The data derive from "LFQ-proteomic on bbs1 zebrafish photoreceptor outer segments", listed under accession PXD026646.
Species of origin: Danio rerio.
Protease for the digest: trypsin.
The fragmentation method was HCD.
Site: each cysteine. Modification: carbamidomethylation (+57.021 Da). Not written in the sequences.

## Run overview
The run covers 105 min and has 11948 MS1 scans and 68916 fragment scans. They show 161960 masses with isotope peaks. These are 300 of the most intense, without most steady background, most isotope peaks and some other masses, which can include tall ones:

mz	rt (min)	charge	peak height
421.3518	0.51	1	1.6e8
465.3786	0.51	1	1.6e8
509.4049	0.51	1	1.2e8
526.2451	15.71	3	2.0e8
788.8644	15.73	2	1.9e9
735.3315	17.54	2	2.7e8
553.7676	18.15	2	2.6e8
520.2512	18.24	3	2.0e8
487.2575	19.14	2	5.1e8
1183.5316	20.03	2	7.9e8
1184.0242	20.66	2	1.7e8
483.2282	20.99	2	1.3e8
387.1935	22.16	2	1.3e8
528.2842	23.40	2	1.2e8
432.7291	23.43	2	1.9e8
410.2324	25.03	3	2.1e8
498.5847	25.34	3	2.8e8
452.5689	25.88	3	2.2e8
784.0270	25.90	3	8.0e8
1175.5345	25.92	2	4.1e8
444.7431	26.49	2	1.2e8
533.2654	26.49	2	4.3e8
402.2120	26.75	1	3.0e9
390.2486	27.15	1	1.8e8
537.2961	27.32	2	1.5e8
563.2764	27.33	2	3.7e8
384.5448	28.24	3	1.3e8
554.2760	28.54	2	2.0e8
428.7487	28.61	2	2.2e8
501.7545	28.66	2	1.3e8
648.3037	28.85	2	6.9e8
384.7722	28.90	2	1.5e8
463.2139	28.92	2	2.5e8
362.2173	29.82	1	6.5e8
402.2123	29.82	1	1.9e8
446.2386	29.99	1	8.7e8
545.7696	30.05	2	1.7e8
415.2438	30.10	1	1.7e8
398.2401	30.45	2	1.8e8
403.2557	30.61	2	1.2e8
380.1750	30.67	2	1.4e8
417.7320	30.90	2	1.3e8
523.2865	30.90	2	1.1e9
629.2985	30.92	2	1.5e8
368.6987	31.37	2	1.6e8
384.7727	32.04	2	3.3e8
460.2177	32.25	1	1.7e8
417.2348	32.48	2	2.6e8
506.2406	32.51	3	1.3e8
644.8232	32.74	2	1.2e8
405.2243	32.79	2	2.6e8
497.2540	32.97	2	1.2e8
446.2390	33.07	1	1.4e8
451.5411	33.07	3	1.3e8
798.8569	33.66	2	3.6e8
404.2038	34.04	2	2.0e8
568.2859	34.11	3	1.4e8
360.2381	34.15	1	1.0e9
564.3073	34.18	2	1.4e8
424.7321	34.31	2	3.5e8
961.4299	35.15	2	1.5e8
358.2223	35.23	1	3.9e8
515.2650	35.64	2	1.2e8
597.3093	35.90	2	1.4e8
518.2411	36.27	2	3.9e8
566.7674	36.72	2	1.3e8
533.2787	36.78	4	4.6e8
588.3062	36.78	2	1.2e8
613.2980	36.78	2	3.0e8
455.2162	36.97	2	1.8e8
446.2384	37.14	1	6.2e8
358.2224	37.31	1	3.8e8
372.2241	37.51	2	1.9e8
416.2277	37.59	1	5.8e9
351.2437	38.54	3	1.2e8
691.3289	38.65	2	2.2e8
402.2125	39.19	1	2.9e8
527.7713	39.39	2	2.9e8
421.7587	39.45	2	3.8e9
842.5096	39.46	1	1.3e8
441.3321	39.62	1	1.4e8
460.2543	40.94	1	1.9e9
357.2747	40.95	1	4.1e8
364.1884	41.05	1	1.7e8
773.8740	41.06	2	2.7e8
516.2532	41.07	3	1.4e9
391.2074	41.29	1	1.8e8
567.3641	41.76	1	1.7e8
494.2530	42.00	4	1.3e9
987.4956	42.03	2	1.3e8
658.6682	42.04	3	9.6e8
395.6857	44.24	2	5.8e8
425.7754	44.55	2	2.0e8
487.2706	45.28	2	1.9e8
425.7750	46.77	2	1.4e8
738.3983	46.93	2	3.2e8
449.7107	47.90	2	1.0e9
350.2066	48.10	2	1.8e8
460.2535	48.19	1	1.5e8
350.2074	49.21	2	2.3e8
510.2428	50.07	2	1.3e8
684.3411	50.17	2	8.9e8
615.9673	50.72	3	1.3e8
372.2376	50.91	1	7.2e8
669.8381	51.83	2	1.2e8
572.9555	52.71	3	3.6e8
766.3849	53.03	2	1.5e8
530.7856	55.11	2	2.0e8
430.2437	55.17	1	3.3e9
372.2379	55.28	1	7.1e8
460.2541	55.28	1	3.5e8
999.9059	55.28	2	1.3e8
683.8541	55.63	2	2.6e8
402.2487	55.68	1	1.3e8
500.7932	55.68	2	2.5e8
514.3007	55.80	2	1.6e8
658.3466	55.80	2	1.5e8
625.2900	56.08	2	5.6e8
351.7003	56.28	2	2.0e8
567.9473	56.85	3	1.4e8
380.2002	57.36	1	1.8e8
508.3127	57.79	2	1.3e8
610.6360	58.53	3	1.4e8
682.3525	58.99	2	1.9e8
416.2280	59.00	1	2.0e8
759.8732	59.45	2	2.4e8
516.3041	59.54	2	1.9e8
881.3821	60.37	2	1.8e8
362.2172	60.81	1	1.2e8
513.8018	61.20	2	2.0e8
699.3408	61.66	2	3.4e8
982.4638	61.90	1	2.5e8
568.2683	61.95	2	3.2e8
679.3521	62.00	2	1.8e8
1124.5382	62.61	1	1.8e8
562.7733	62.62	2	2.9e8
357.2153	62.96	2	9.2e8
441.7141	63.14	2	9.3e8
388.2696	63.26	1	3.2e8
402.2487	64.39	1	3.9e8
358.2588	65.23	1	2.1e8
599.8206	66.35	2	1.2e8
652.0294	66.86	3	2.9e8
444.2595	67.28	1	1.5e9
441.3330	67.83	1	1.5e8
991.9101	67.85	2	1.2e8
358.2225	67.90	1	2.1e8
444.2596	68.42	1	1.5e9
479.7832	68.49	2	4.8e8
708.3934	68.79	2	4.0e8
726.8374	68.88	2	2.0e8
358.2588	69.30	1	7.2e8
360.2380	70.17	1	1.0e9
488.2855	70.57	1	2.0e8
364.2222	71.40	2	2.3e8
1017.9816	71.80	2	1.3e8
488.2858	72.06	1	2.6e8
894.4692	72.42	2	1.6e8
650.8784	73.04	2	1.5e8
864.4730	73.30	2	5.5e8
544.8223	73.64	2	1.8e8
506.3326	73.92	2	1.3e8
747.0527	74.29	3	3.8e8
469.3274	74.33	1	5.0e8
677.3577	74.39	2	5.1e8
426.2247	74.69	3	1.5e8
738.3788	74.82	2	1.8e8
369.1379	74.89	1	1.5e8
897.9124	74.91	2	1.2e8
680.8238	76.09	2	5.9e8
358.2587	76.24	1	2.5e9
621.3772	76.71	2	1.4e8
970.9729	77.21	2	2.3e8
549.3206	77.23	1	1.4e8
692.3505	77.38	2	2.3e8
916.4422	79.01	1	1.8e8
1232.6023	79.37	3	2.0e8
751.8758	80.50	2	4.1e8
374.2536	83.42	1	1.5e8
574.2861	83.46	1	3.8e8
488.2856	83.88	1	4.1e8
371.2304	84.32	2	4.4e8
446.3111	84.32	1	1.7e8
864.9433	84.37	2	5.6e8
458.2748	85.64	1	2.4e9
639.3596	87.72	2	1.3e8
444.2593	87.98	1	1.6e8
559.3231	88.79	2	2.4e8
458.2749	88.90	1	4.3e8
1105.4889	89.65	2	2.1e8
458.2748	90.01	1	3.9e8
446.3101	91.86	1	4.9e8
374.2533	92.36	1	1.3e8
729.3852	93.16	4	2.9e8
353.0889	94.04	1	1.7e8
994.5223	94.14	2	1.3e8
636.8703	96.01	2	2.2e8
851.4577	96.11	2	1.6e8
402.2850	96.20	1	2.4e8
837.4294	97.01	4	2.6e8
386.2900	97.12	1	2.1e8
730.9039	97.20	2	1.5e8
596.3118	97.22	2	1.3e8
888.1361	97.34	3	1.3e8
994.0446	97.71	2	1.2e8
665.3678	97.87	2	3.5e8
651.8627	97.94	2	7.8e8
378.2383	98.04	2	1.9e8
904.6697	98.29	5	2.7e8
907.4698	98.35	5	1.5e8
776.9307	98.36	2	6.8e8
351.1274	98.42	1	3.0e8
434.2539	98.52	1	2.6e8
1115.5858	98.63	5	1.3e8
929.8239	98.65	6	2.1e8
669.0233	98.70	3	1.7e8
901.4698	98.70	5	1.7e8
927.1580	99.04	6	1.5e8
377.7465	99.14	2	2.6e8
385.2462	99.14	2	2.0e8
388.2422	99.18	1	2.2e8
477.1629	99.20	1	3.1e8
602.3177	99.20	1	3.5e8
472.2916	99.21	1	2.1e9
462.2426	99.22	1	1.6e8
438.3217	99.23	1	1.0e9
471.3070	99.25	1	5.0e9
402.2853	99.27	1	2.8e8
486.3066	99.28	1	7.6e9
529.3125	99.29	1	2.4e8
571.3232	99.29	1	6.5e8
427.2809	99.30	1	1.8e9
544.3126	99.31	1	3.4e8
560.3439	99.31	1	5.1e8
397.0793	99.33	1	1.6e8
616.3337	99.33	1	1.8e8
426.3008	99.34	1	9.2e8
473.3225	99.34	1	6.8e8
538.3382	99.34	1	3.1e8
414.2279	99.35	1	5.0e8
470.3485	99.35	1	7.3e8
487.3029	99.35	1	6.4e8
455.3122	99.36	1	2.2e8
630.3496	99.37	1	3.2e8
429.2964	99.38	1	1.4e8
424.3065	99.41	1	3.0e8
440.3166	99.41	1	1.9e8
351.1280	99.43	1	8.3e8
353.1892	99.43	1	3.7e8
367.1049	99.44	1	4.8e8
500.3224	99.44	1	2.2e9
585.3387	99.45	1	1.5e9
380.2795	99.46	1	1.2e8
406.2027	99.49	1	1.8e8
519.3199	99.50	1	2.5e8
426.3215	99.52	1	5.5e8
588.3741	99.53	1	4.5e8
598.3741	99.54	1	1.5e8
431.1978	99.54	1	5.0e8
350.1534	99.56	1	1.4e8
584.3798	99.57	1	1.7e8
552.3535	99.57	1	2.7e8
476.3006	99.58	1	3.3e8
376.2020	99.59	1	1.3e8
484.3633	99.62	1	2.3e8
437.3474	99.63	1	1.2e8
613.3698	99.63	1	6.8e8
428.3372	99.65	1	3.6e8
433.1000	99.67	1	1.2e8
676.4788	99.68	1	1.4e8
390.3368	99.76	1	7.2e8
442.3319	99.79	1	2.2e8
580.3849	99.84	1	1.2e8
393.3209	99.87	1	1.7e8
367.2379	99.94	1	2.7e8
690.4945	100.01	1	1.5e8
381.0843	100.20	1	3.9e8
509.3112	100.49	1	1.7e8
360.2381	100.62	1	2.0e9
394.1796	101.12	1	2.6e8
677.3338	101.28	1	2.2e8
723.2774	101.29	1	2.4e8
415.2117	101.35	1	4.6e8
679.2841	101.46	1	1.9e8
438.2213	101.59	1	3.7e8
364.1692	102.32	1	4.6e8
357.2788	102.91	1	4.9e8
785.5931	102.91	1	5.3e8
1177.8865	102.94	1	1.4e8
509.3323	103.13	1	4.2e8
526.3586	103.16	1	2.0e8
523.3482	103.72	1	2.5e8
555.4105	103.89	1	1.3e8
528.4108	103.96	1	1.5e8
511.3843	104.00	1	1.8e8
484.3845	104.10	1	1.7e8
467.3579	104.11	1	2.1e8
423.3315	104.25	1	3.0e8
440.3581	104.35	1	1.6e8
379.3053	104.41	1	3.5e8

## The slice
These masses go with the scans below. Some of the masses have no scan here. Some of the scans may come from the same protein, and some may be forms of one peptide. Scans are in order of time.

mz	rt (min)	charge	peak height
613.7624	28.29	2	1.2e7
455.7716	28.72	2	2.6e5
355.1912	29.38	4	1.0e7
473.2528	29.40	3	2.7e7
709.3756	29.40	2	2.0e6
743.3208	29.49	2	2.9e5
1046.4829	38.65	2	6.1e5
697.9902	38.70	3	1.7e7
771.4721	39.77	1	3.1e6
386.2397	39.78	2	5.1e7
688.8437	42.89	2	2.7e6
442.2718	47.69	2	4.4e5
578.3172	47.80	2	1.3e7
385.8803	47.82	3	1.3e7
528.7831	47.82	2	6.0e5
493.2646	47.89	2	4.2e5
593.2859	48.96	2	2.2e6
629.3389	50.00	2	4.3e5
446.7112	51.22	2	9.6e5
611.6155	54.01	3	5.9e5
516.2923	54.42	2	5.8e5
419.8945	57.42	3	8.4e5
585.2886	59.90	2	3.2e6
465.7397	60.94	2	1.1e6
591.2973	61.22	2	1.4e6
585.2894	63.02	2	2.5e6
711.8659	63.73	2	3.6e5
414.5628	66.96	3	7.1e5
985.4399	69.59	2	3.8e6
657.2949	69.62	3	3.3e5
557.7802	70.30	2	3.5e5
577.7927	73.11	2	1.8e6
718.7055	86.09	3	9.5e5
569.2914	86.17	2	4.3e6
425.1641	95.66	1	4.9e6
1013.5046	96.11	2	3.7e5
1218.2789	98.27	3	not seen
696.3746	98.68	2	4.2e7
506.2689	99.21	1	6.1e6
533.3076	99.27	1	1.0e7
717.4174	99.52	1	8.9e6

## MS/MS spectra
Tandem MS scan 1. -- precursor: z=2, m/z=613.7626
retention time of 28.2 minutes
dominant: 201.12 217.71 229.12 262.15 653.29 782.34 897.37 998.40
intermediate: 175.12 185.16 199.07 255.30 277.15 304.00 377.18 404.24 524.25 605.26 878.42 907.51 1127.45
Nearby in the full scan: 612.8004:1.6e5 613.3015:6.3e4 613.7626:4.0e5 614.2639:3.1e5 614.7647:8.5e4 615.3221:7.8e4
Candidates:
1) VETDEEFDSR (99%)
Assigned peaks: [(175.12, "y1"), (201.12, "a2"), (229.12, "b2"), (262.15, "y2"), (377.18, "y3"), (524.25, "y4"), (653.29, "y5"), (782.34, "y6"), (897.37, "y7"), (998.40, "y8"), (1127.45, "y9")]

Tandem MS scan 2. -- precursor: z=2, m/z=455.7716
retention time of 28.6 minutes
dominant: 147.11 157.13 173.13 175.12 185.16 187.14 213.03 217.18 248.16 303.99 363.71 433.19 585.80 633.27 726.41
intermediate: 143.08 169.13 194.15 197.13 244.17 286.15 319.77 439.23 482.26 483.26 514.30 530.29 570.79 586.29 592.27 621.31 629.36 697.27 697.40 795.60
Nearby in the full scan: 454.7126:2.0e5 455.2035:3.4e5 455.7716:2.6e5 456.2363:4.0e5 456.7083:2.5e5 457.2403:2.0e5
Candidates:
1) AIPVNTAPK (85%)
2) another sequence or form (15%)
Assigned peaks: [(147.11, "y1"), (157.13, "a2"), (244.17, "y2"), (363.71, "y7(2+)"), (530.29, "y5"), (629.36, "y6"), (726.41, "y7")]

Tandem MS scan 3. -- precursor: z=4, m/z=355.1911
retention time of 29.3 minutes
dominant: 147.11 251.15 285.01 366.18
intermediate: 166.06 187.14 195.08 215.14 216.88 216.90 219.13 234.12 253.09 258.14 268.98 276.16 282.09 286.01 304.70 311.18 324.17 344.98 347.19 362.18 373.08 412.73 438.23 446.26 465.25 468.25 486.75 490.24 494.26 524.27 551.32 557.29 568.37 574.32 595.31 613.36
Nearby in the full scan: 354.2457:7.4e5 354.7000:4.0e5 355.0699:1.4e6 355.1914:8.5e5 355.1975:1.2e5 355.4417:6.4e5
Candidates:
1) LHDVELHQVAEK (99%)
Assigned peaks: [(147.11, "y1"), (251.15, "b2"), (258.14, "y2-H2O"), (276.16, "y2"), (347.19, "y3"), (366.18, "b3"), (412.73, "y7(2+)"), (446.26, "y4"), (465.25, "b4"), (468.25, "y8-H2O(2+)"), (486.75, "b8(2+)"), (557.29, "y5-NH3"), (574.32, "y5")]

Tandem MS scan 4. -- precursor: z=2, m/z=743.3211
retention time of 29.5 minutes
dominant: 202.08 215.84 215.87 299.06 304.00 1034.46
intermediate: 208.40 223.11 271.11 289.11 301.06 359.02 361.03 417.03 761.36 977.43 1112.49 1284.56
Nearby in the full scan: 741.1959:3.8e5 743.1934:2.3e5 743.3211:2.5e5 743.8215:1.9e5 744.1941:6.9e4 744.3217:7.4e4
Candidates:
1) SNSYGSEEDGVDVK (90%)
Assigned peaks: [(202.08, "b2"), (271.11, "b3-H2O"), (289.11, "b3"), (761.36, "y7"), (977.43, "y9"), (1034.46, "y10"), (1284.56, "y12")]

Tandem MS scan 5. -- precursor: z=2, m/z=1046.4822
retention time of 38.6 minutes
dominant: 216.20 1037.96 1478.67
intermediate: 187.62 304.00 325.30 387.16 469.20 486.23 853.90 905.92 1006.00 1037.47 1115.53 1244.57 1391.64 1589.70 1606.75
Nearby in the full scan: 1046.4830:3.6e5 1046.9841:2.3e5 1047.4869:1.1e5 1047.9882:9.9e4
Candidates:
1) SGQNVQSFETHDSDINSVK (90%)
Assigned peaks: [(387.16, "b4"), (469.20, "b5-NH3"), (486.23, "b5"), (1037.47, "parent-H2O(2+)"), (1037.96, "parent-NH3(2+)"), (1115.53, "y10"), (1244.57, "y11"), (1391.64, "y12"), (1478.67, "y13"), (1589.70, "y14-NH3"), (1606.75, "y14")]

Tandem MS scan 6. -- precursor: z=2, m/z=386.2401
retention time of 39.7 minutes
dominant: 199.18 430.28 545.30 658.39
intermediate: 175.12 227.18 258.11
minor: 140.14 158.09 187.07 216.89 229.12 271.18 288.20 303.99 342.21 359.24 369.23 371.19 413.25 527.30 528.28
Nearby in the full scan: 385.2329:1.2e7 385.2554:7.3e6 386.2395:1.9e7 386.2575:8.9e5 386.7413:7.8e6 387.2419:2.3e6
Candidates:
1) ILDAALR (99%)
Assigned peaks: [(158.09, "y1-NH3"), (175.12, "y1"), (187.07, "int(DA)"), (199.18, "a2"), (227.18, "b2"), (229.12, "int(LD)"), (258.11, "int(DAA)"), (271.18, "y2-NH3"), (288.20, "y2"), (359.24, "y3"), (371.19, "int(LDAA)"), (430.28, "y4"), (527.30, "y5-H2O"), (528.28, "y5-NH3"), (545.30, "y5"), (658.39, "y6")]

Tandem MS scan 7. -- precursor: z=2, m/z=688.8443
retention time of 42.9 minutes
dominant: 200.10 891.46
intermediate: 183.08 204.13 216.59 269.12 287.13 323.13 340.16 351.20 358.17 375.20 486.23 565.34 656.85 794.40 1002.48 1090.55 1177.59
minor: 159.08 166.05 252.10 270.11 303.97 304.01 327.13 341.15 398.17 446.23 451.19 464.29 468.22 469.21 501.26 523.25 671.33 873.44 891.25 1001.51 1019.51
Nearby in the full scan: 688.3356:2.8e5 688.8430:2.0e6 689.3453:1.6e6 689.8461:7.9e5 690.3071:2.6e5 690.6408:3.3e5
Candidates:
1) AQSAQPGGDTIFGK (99%)
Assigned peaks: [(159.08, "int(SA)"), (183.08, "b2-NH3"), (200.10, "b2"), (204.13, "y2"), (269.12, "b3-H2O"), (270.11, "b3-NH3"), (287.13, "b3"), (327.13, "int(PGGD)"), (340.16, "b4-H2O"), (351.20, "y3"), (358.17, "b4"), (446.23, "y9(2+)"), (464.29, "y4"), (468.22, "b5-H2O"), (469.21, "b5-NH3"), (486.23, "b5"), (501.26, "y10-H2O(2+)"), (565.34, "y5"), (794.40, "y8"), (873.44, "y9-H2O"), (891.46, "y9"), (1001.51, "y10-H2O"), (1002.48, "y10-NH3"), (1019.51, "y10"), (1090.55, "y11"), (1177.59, "y12")]

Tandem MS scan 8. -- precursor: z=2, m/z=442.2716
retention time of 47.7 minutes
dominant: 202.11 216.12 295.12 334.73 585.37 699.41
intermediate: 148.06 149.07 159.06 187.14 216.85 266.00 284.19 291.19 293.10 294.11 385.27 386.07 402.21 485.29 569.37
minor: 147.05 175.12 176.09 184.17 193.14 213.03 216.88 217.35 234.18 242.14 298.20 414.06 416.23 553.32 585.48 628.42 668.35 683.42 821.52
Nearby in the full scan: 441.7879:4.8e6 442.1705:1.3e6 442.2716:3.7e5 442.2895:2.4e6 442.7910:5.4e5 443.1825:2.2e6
Candidates:
1) VTNPLLAR (55%)
2) another sequence or form (45%)
Assigned peaks: [(175.12, "y1"), (569.37, "y5"), (683.42, "y6")]

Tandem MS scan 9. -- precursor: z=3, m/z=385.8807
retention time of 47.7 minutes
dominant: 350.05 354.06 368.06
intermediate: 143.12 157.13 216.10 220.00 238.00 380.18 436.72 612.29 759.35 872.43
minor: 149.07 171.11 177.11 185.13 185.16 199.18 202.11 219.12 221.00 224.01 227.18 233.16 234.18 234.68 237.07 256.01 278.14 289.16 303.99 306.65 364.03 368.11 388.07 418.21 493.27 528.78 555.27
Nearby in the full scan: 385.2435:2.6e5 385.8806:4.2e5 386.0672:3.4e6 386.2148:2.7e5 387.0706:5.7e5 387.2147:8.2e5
Candidates:
1) VAILFGHENR (99%)
Assigned peaks: [(143.12, "a2"), (171.11, "b2"), (278.14, "y4(2+)"), (289.16, "y2"), (306.65, "y5(2+)"), (380.18, "y6(2+)"), (418.21, "y3"), (436.72, "y7(2+)"), (493.27, "y8(2+)"), (528.78, "y9(2+)"), (555.27, "y4"), (612.29, "y5"), (759.35, "y6"), (872.43, "y7")]

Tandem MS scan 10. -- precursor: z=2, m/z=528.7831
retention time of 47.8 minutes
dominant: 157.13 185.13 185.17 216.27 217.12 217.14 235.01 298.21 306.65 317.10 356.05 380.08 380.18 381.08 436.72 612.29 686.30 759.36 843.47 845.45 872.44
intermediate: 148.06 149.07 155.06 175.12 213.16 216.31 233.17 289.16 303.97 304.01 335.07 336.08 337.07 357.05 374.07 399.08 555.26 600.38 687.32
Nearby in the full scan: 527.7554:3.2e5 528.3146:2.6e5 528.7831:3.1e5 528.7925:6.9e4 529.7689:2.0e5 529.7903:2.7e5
Compared with scan 9, the neutral mass is about 99.07 Da lighter. The two peak together, so the shorter may have broken off the longer in the ion source. Shared peaks include scan 9's y2, y4, y5, y5(2+), y6, y6(2+), y7 and y7(2+).
Candidates:
1) AILFGHENR (99%)
Assigned peaks: [(157.13, "a2"), (175.12, "y1"), (185.13, "b2"), (289.16, "y2"), (298.21, "b3"), (306.65, "y5(2+)"), (380.18, "y6(2+)"), (436.72, "y7(2+)"), (555.26, "y4"), (612.29, "y5"), (759.36, "y6"), (872.44, "y7")]

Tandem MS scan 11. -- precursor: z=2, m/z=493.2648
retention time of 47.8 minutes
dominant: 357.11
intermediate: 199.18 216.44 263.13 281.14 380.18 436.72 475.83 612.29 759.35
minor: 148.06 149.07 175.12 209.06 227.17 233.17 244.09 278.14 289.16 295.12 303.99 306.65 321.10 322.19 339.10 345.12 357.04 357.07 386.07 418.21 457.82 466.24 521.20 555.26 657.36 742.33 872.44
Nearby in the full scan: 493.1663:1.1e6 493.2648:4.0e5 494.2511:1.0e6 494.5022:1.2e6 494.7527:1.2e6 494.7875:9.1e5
Against scan 10, this peptide measures about 71.04 Da lighter. Recurring here: that scan's y2, y4, y5, y5(2+), y6, y6(2+), y7 and y7(2+). Shifted by that mass: that scan's b3 to 227.17 (b2 here).
Candidates:
1) ILFGHENR (99%)
Assigned peaks: [(175.12, "y1"), (199.18, "a2"), (227.17, "b2"), (278.14, "y4(2+)"), (289.16, "y2"), (306.65, "y5(2+)"), (380.18, "y6(2+)"), (418.21, "y3"), (436.72, "y7(2+)"), (555.26, "y4"), (612.29, "y5"), (742.33, "y6-NH3"), (759.35, "y6"), (872.44, "y7")]

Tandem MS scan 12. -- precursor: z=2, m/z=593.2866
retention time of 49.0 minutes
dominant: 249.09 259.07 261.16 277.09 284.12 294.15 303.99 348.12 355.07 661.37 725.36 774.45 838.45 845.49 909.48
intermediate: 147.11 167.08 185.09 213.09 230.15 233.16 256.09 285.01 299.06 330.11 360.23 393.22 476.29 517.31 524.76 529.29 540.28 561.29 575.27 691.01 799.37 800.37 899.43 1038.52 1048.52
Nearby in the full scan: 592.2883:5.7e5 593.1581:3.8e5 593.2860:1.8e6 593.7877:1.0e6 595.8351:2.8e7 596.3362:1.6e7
Candidates:
1) M[+15.9949]EALGQFVM[+15.9949]K (99%)
Assigned peaks: [(147.11, "y1"), (213.09, "b2-CH4SO"), (230.15, "y2-CH4SO"), (249.09, "a2"), (259.07, "b2-H2O"), (277.09, "b2"), (284.12, "b3-CH4SO"), (294.15, "y2"), (330.11, "b3-H2O"), (348.12, "b3"), (393.22, "y3"), (540.28, "y4"), (561.29, "parent-CH4SO(2+)"), (661.37, "y6-CH4SO"), (725.36, "y6"), (774.45, "y7-CH4SO"), (838.45, "y7"), (845.49, "y8-CH4SO"), (909.48, "y8"), (1038.52, "y9")]

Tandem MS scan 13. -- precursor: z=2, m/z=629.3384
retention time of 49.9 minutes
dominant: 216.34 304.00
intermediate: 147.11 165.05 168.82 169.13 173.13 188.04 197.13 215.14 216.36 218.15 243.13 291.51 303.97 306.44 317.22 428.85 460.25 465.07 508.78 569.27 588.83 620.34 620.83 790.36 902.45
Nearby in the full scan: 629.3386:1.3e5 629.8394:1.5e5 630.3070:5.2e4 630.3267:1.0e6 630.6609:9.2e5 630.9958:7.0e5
Candidates:
1) ELLGHM[+15.9949]MIVAK (55%)
2) ELLGHMM[+15.9949]IVAK (40%)
Localization is not certain.
Assigned peaks (first sequence): [(147.11, "y1"), (215.14, "a2"), (218.15, "y2"), (243.13, "b2"), (317.22, "y3"), (620.34, "parent-H2O(2+)"), (620.83, "parent-NH3(2+)"), (902.45, "y8")]

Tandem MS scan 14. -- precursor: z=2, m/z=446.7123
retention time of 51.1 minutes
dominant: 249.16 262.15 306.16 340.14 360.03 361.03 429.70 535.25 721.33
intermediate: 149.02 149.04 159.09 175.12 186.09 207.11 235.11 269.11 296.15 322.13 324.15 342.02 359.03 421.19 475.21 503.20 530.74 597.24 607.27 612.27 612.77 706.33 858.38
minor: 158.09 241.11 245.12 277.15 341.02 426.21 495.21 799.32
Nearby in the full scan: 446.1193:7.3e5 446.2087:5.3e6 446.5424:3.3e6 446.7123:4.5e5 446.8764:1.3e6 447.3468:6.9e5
Candidates:
1) ANVWDMR picked at isotope +1 (85%)
2) another sequence or form (15%)
Assigned peaks: [(158.09, "a2"), (159.09, "imm. W"), (175.12, "y1"), (186.09, "b2"), (306.16, "y2"), (421.19, "y3"), (607.27, "y4"), (706.33, "y5")]

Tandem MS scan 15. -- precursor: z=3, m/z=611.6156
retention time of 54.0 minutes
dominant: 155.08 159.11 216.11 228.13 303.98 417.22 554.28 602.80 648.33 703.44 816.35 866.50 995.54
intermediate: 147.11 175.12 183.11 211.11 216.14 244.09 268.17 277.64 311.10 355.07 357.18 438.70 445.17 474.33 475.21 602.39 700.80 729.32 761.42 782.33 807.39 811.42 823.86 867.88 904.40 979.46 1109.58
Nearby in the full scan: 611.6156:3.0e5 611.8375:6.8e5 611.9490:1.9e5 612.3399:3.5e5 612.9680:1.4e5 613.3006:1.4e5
Candidates:
1) SVAMHTNYLSSCSFTK (85%)
2) another sequence or form (15%)
Assigned peaks: [(147.11, "y1"), (159.11, "a2"), (729.32, "y6"), (816.35, "y7"), (823.86, "y14(2+)"), (904.40, "b8")]
Another precursor seems to contribute: LNEYTQTILK, 2+, precursor 611.84. Ions: b2 228.13, b3 357.18, y4 474.33, y5 602.39, y6 703.44, y7 866.50, y8 995.54, y9 1109.58

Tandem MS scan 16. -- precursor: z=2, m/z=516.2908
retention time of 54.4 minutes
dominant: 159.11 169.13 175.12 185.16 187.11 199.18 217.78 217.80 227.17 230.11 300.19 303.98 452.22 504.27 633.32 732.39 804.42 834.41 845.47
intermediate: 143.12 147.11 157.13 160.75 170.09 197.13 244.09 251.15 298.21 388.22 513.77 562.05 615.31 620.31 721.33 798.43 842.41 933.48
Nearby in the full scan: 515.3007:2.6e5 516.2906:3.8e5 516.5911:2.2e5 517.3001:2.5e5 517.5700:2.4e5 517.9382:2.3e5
Candidates:
1) SVLVESLER (95%)
Assigned peaks: [(159.11, "a2"), (175.12, "y1"), (187.11, "b2"), (300.19, "b3"), (504.27, "y4"), (615.31, "y5-H2O"), (633.32, "y5"), (732.39, "y6"), (845.47, "y7")]

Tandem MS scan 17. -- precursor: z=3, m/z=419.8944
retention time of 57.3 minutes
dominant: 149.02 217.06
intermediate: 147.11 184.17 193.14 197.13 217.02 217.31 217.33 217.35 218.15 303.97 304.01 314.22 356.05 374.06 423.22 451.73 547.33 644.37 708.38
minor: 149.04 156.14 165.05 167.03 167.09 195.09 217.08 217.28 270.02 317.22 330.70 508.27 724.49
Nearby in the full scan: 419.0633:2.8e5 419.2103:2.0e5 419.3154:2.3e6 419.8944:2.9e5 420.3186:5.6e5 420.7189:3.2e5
Candidates:
1) ELLGHMM[+15.9949]IVAK (50%)
2) ELLGHM[+15.9949]MIVAK (45%)
Localization is not certain.
Assigned peaks (first sequence): [(147.11, "y1"), (218.15, "y2"), (317.22, "y3"), (423.22, "y7(2+)"), (451.73, "y8(2+)"), (508.27, "y9(2+)"), (644.37, "y6-CH4SO"), (708.38, "y6")]

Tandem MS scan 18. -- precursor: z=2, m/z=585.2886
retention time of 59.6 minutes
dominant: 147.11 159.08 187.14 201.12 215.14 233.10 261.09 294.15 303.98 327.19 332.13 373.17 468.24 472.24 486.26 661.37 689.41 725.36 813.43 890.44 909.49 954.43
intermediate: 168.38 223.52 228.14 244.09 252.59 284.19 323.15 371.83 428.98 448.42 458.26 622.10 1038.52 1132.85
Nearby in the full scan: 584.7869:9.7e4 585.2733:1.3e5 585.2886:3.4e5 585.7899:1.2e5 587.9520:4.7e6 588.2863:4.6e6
Compared with scan 12, this peptide measures about 16.00 Da lighter. Recurring here: scan 12's y1, y2, y6, y8 and y9. Shifted by that mass: scan 12's b2 to 261.09, b3 to 332.13.
Candidates:
1) MEALGQFVM[+15.9949]K (99%)
Assigned peaks: [(147.11, "y1"), (233.10, "a2"), (261.09, "b2"), (294.15, "y2"), (332.13, "b3"), (661.37, "y6-CH4SO"), (725.36, "y6"), (909.49, "y8"), (1038.52, "y9")]

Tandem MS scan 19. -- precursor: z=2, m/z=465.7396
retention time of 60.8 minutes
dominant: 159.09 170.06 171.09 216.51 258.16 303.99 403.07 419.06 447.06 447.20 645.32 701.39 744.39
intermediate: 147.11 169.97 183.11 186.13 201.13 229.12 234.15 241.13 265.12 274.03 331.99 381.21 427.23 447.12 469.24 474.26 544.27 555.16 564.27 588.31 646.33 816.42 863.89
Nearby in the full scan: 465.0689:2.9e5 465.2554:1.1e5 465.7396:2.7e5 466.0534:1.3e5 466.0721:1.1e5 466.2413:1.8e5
Candidates:
1) WVTYFSK (99%)
Assigned peaks: [(147.11, "y1"), (159.09, "imm. W"), (234.15, "y2"), (258.16, "a2"), (381.21, "y3"), (544.27, "y4"), (645.32, "y5"), (744.39, "y6")]

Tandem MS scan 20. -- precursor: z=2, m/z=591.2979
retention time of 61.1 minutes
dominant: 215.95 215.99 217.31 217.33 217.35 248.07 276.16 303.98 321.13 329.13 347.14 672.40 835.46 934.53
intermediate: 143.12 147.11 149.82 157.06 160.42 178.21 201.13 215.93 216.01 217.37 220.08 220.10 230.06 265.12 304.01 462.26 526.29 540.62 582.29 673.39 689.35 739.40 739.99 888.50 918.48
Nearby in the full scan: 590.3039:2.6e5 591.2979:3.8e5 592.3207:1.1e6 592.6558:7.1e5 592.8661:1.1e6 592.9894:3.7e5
Candidates:
1) CSVYPLSLDK (99%)
Assigned peaks: [(147.11, "y1"), (201.13, "int(LS)"), (220.08, "a2"), (230.06, "b2-H2O"), (248.07, "b2"), (329.13, "b3-H2O"), (347.14, "b3"), (462.26, "y4"), (526.29, "int(PLSLD)"), (582.29, "parent-H2O(2+)"), (672.40, "y6"), (835.46, "y7"), (934.53, "y8")]

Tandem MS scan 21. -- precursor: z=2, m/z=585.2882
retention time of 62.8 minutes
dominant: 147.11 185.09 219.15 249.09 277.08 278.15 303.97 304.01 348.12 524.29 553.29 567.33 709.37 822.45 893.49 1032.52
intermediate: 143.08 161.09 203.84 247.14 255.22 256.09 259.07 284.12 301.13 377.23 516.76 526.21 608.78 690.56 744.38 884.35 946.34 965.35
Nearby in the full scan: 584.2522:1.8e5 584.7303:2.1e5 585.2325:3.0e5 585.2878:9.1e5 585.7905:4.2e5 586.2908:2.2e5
Against scan 12, the neutral mass is about 16.00 Da lighter. Shared peaks include scan 12's b2, b3 and y1. Moved by the same mass: that scan's y2 to 278.15, y3 to 377.23, y4 to 524.29, y6 to 709.37, y7 to 822.45.
Candidates:
1) M[+15.9949]EALGQFVMK (99%)
Assigned peaks: [(147.11, "y1"), (219.15, "int(FV-CO)"), (247.14, "int(FV)"), (249.09, "a2"), (259.07, "b2-H2O"), (277.08, "b2"), (278.15, "y2"), (284.12, "b3-CH4SO"), (348.12, "b3"), (377.23, "y3"), (524.29, "y4"), (553.29, "parent-CH4SO(2+)"), (709.37, "y6"), (822.45, "y7"), (893.49, "y8")]

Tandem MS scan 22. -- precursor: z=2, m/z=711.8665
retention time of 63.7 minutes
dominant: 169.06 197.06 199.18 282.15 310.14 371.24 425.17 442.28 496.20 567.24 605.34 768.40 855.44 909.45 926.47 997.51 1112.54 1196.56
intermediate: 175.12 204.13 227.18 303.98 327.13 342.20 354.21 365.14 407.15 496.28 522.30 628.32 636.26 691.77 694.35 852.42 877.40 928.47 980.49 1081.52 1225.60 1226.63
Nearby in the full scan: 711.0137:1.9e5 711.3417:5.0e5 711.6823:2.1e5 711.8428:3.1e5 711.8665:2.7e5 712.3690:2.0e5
Candidates:
1) LLDTAGGTGDISFR (99%)
Assigned peaks: [(175.12, "y1"), (199.18, "a2"), (227.18, "b2"), (342.20, "b3"), (496.28, "b5-H2O"), (522.30, "y4"), (628.32, "b7"), (694.35, "y6"), (852.42, "y8"), (909.45, "y9"), (980.49, "y10"), (1081.52, "y11"), (1196.56, "y12")]

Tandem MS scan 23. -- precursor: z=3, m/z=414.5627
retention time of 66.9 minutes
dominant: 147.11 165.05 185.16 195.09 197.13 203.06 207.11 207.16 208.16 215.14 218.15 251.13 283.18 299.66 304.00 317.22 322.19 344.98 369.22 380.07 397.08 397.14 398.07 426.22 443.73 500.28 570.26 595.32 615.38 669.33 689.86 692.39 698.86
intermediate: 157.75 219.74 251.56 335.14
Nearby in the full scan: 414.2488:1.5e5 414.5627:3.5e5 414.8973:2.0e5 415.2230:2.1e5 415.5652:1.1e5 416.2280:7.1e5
Candidates:
1) ELLGHMMIVAK (99%)
Assigned peaks: [(147.11, "y1"), (215.14, "a2"), (218.15, "y2"), (317.22, "y3"), (443.73, "y8(2+)"), (500.28, "y9(2+)"), (692.39, "y6")]

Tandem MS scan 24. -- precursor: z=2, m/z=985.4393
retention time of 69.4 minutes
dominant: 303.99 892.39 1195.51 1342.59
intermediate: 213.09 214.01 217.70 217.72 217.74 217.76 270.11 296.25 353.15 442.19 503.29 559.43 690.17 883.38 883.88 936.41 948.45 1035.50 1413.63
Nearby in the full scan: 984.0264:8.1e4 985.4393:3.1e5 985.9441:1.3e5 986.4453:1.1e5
Candidates:
1) VSPDGTAFCSGSWDNTLR (90%)
Assigned peaks: [(213.09, "int(PD)"), (270.11, "int(PDG)"), (442.19, "int(PDGTA)"), (503.29, "y4"), (883.38, "y16-H2O(2+)"), (883.88, "y16-NH3(2+)"), (892.39, "y16(2+)"), (948.45, "y8"), (1035.50, "y9"), (1195.51, "y10"), (1342.59, "y11"), (1413.63, "y12")]

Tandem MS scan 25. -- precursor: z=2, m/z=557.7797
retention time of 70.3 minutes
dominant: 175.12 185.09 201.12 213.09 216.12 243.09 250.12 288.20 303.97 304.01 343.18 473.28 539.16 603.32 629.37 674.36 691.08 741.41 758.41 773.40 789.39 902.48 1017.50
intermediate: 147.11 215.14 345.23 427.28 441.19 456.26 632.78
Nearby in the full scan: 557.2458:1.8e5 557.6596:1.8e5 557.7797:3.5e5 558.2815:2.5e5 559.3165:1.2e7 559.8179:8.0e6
Candidates:
1) PDIDAWELR (70%)
2) PDLDAWELR (30%)
The I/L forms fit the peaks equally well.
Assigned peaks (first sequence): [(175.12, "y1"), (185.09, "a2"), (213.09, "b2"), (288.20, "y2"), (441.19, "b4"), (603.32, "y4"), (674.36, "y5"), (789.39, "y6"), (902.48, "y7"), (1017.50, "y8")]

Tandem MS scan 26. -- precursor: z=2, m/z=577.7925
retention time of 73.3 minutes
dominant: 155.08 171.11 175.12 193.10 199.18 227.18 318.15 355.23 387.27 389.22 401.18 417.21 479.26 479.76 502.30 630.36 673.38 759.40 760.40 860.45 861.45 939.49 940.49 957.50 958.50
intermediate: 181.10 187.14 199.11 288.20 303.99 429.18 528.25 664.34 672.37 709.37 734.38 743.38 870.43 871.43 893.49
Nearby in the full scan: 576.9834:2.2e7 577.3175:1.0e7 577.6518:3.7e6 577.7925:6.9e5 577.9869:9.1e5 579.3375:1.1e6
Candidates:
1) MEALGQFVMK picked at isotope +1 (50%)
2) GPYVYRENR picked at isotope +1 (10%)
3) another sequence or form (40%)
The fragments do not clearly separate these candidates.
Assigned peaks (first sequence): [(709.37, "y6"), (893.49, "y8")]

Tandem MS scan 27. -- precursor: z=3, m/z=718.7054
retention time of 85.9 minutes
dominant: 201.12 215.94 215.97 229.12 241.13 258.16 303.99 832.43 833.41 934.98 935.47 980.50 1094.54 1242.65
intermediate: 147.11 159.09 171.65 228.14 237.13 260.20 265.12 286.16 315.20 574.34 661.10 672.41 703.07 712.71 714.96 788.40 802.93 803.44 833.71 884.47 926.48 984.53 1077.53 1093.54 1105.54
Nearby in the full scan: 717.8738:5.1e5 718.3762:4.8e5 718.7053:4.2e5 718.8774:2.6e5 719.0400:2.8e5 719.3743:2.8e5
Candidates:
1) WVTYFSKPDIDAWELRK (45%)
2) WVTYFSKPDLDAWELRK (45%)
The I/L forms fit the peaks equally well.
Assigned peaks (first sequence): [(147.11, "y1"), (159.09, "imm. W"), (258.16, "a2"), (286.16, "b2"), (712.71, "parent-H2O(3+)"), (802.93, "y13(2+)"), (884.47, "y14(2+)"), (934.98, "y15(2+)"), (984.53, "y16(2+)"), (1242.65, "y10")]

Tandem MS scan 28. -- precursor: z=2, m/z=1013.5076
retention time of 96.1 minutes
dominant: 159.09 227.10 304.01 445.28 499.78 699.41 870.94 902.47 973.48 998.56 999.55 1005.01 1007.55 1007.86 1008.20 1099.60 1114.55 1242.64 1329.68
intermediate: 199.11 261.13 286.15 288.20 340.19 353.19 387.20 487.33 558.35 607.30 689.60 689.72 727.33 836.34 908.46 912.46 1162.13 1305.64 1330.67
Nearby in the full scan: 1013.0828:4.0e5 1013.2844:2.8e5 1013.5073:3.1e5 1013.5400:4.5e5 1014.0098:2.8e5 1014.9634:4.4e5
Candidates:
1) WVTYFSKPDIDAWELR (45%)
2) WVTYFSKPDLDAWELR (45%)
The I/L forms fit the peaks equally well.
Assigned peaks (first sequence): [(159.09, "imm. W"), (286.15, "b2"), (288.20, "y2"), (387.20, "b3"), (870.94, "y14(2+)"), (902.47, "y7"), (912.46, "b7"), (1005.01, "parent-NH3(2+)"), (1114.55, "y9"), (1242.64, "y10"), (1329.68, "y11")]

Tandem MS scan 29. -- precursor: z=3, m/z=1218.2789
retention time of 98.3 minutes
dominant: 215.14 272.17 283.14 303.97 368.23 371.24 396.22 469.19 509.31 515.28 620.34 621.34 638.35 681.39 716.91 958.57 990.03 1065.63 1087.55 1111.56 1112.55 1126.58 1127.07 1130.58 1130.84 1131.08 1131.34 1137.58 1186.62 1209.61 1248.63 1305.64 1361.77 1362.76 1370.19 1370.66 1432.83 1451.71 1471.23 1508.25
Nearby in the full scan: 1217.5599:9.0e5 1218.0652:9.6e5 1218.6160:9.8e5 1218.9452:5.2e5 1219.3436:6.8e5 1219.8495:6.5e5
Candidates:
1) EIPANIIYEDDQCIAFNDVAPQAPTHFLVVPR (90%)
Assigned peaks: [(215.14, "a2"), (272.17, "y2"), (283.14, "int(PAN)"), (371.24, "y3"), (396.22, "int(IPAN)"), (509.31, "int(PANII)"), (620.34, "b6-H2O"), (621.34, "b6-NH3"), (638.35, "b6"), (681.39, "y12(2+)"), (716.91, "y13(2+)"), (990.03, "y18(2+)"), (1065.63, "y9"), (1126.58, "y20(2+)"), (1305.64, "y23(2+)"), (1361.77, "y12"), (1432.83, "y13"), (1451.71, "y25(2+)"), (1508.25, "y26(2+)")]

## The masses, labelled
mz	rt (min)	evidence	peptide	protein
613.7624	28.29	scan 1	VETDEEFDSR	a variant or close relative of cox5aa
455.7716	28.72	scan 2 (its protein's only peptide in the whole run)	AIPVNTAPK	sys1 (rests on one peptide)
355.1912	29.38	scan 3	LHDVELHQVAEK	gnb5b (or a close relative)
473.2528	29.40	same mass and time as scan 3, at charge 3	LHDVELHQVAEK	gnb5b (or a close relative)
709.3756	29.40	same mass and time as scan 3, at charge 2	LHDVELHQVAEK	gnb5b (or a close relative)
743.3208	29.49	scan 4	SNSYGSEEDGVDVK	rd3
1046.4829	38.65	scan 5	SGQNVQSFETHDSDINSVK	gnb5b
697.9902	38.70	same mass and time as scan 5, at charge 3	SGQNVQSFETHDSDINSVK	gnb5b
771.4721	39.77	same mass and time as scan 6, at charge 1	ILDAALR	cox5aa
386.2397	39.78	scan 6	ILDAALR	cox5aa
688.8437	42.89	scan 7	AQSAQPGGDTIFGK	hint1
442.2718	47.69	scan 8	VTNPLLAR (uncertain)	coq5, if the peptide is right
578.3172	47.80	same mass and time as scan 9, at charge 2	VAILFGHENR	gnb5b
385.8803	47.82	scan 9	VAILFGHENR	gnb5b
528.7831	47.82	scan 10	AILFGHENR	gnb5b
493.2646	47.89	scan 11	ILFGHENR	gnb5b (or a close relative)
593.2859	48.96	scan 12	M[+15.9949]EALGQFVM[+15.9949]K	gnb5b
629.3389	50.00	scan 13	ELLGHM[+15.9949]MIVAK (site uncertain)	hint1
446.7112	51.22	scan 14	ANVWDMR picked at isotope +1	gnb5b
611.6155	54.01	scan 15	SVAMHTNYLSSCSFTK	gnb5b
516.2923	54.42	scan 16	SVLVESLER	rd3
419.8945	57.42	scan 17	ELLGHMM[+15.9949]IVAK (site uncertain)	hint1
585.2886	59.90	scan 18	MEALGQFVM[+15.9949]K	gnb5b
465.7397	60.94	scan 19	WVTYFSK	cox5aa
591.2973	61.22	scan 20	CSVYPLSLDK	gnb5b (or a close relative)
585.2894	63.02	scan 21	M[+15.9949]EALGQFVMK	gnb5b
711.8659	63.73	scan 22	LLDTAGGTGDISFR	coq5
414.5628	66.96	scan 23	ELLGHMMIVAK	hint1
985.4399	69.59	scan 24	VSPDGTAFCSGSWDNTLR	gnb5b
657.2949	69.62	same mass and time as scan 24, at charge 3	VSPDGTAFCSGSWDNTLR	gnb5b
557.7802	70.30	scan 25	PDIDAWELR (I or L uncertain)	cox5aa
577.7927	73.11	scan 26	MEALGQFVMK picked at isotope +1 (only a guess)	gnb5b, if the peptide is right
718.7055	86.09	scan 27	WVTYFSKPDIDAWELRK (I or L uncertain)	cox5aa
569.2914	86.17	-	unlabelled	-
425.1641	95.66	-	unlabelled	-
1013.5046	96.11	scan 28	WVTYFSKPDIDAWELR (I or L uncertain)	cox5aa
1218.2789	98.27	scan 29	EIPANIIYEDDQCIAFNDVAPQAPTHFLVVPR	hint1
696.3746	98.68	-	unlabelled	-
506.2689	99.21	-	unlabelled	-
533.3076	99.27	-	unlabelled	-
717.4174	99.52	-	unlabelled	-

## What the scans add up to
- Scans 1, 6, 19, 25, 27 and 28: 6 peptides of Cytochrome c oxidase subunit 5A, mitochondrial (cox5aa, Q4VBU7) or of its close relatives.
- Scans 3, 5, 9, 10, 11, 12, 14, 15, 18, 20, 21 and 24: 10 peptides of Guanine nucleotide-binding protein subunit beta-5b (gnb5b, Q6PBY0). These scans cover residues 75-96, 171-180, 190-205, 263-288, 360-369 and 375-392 of its 395 residues. 3 of the peptides could also come from a close relative. Scan 26 may belong here too.
- Scans 4 and 16: 2 peptides of Protein RD3 (rd3, A1L2C8). These scans cover residues 117-125 and 169-182 of its 215 residues.
- Scans 7, 13, 17, 23 and 29: 3 peptides of Histidine triad nucleotide-binding protein 1 (hint1, Q642J0). These scans cover residues 8-21, 26-57 and 72-82 of its 126 residues.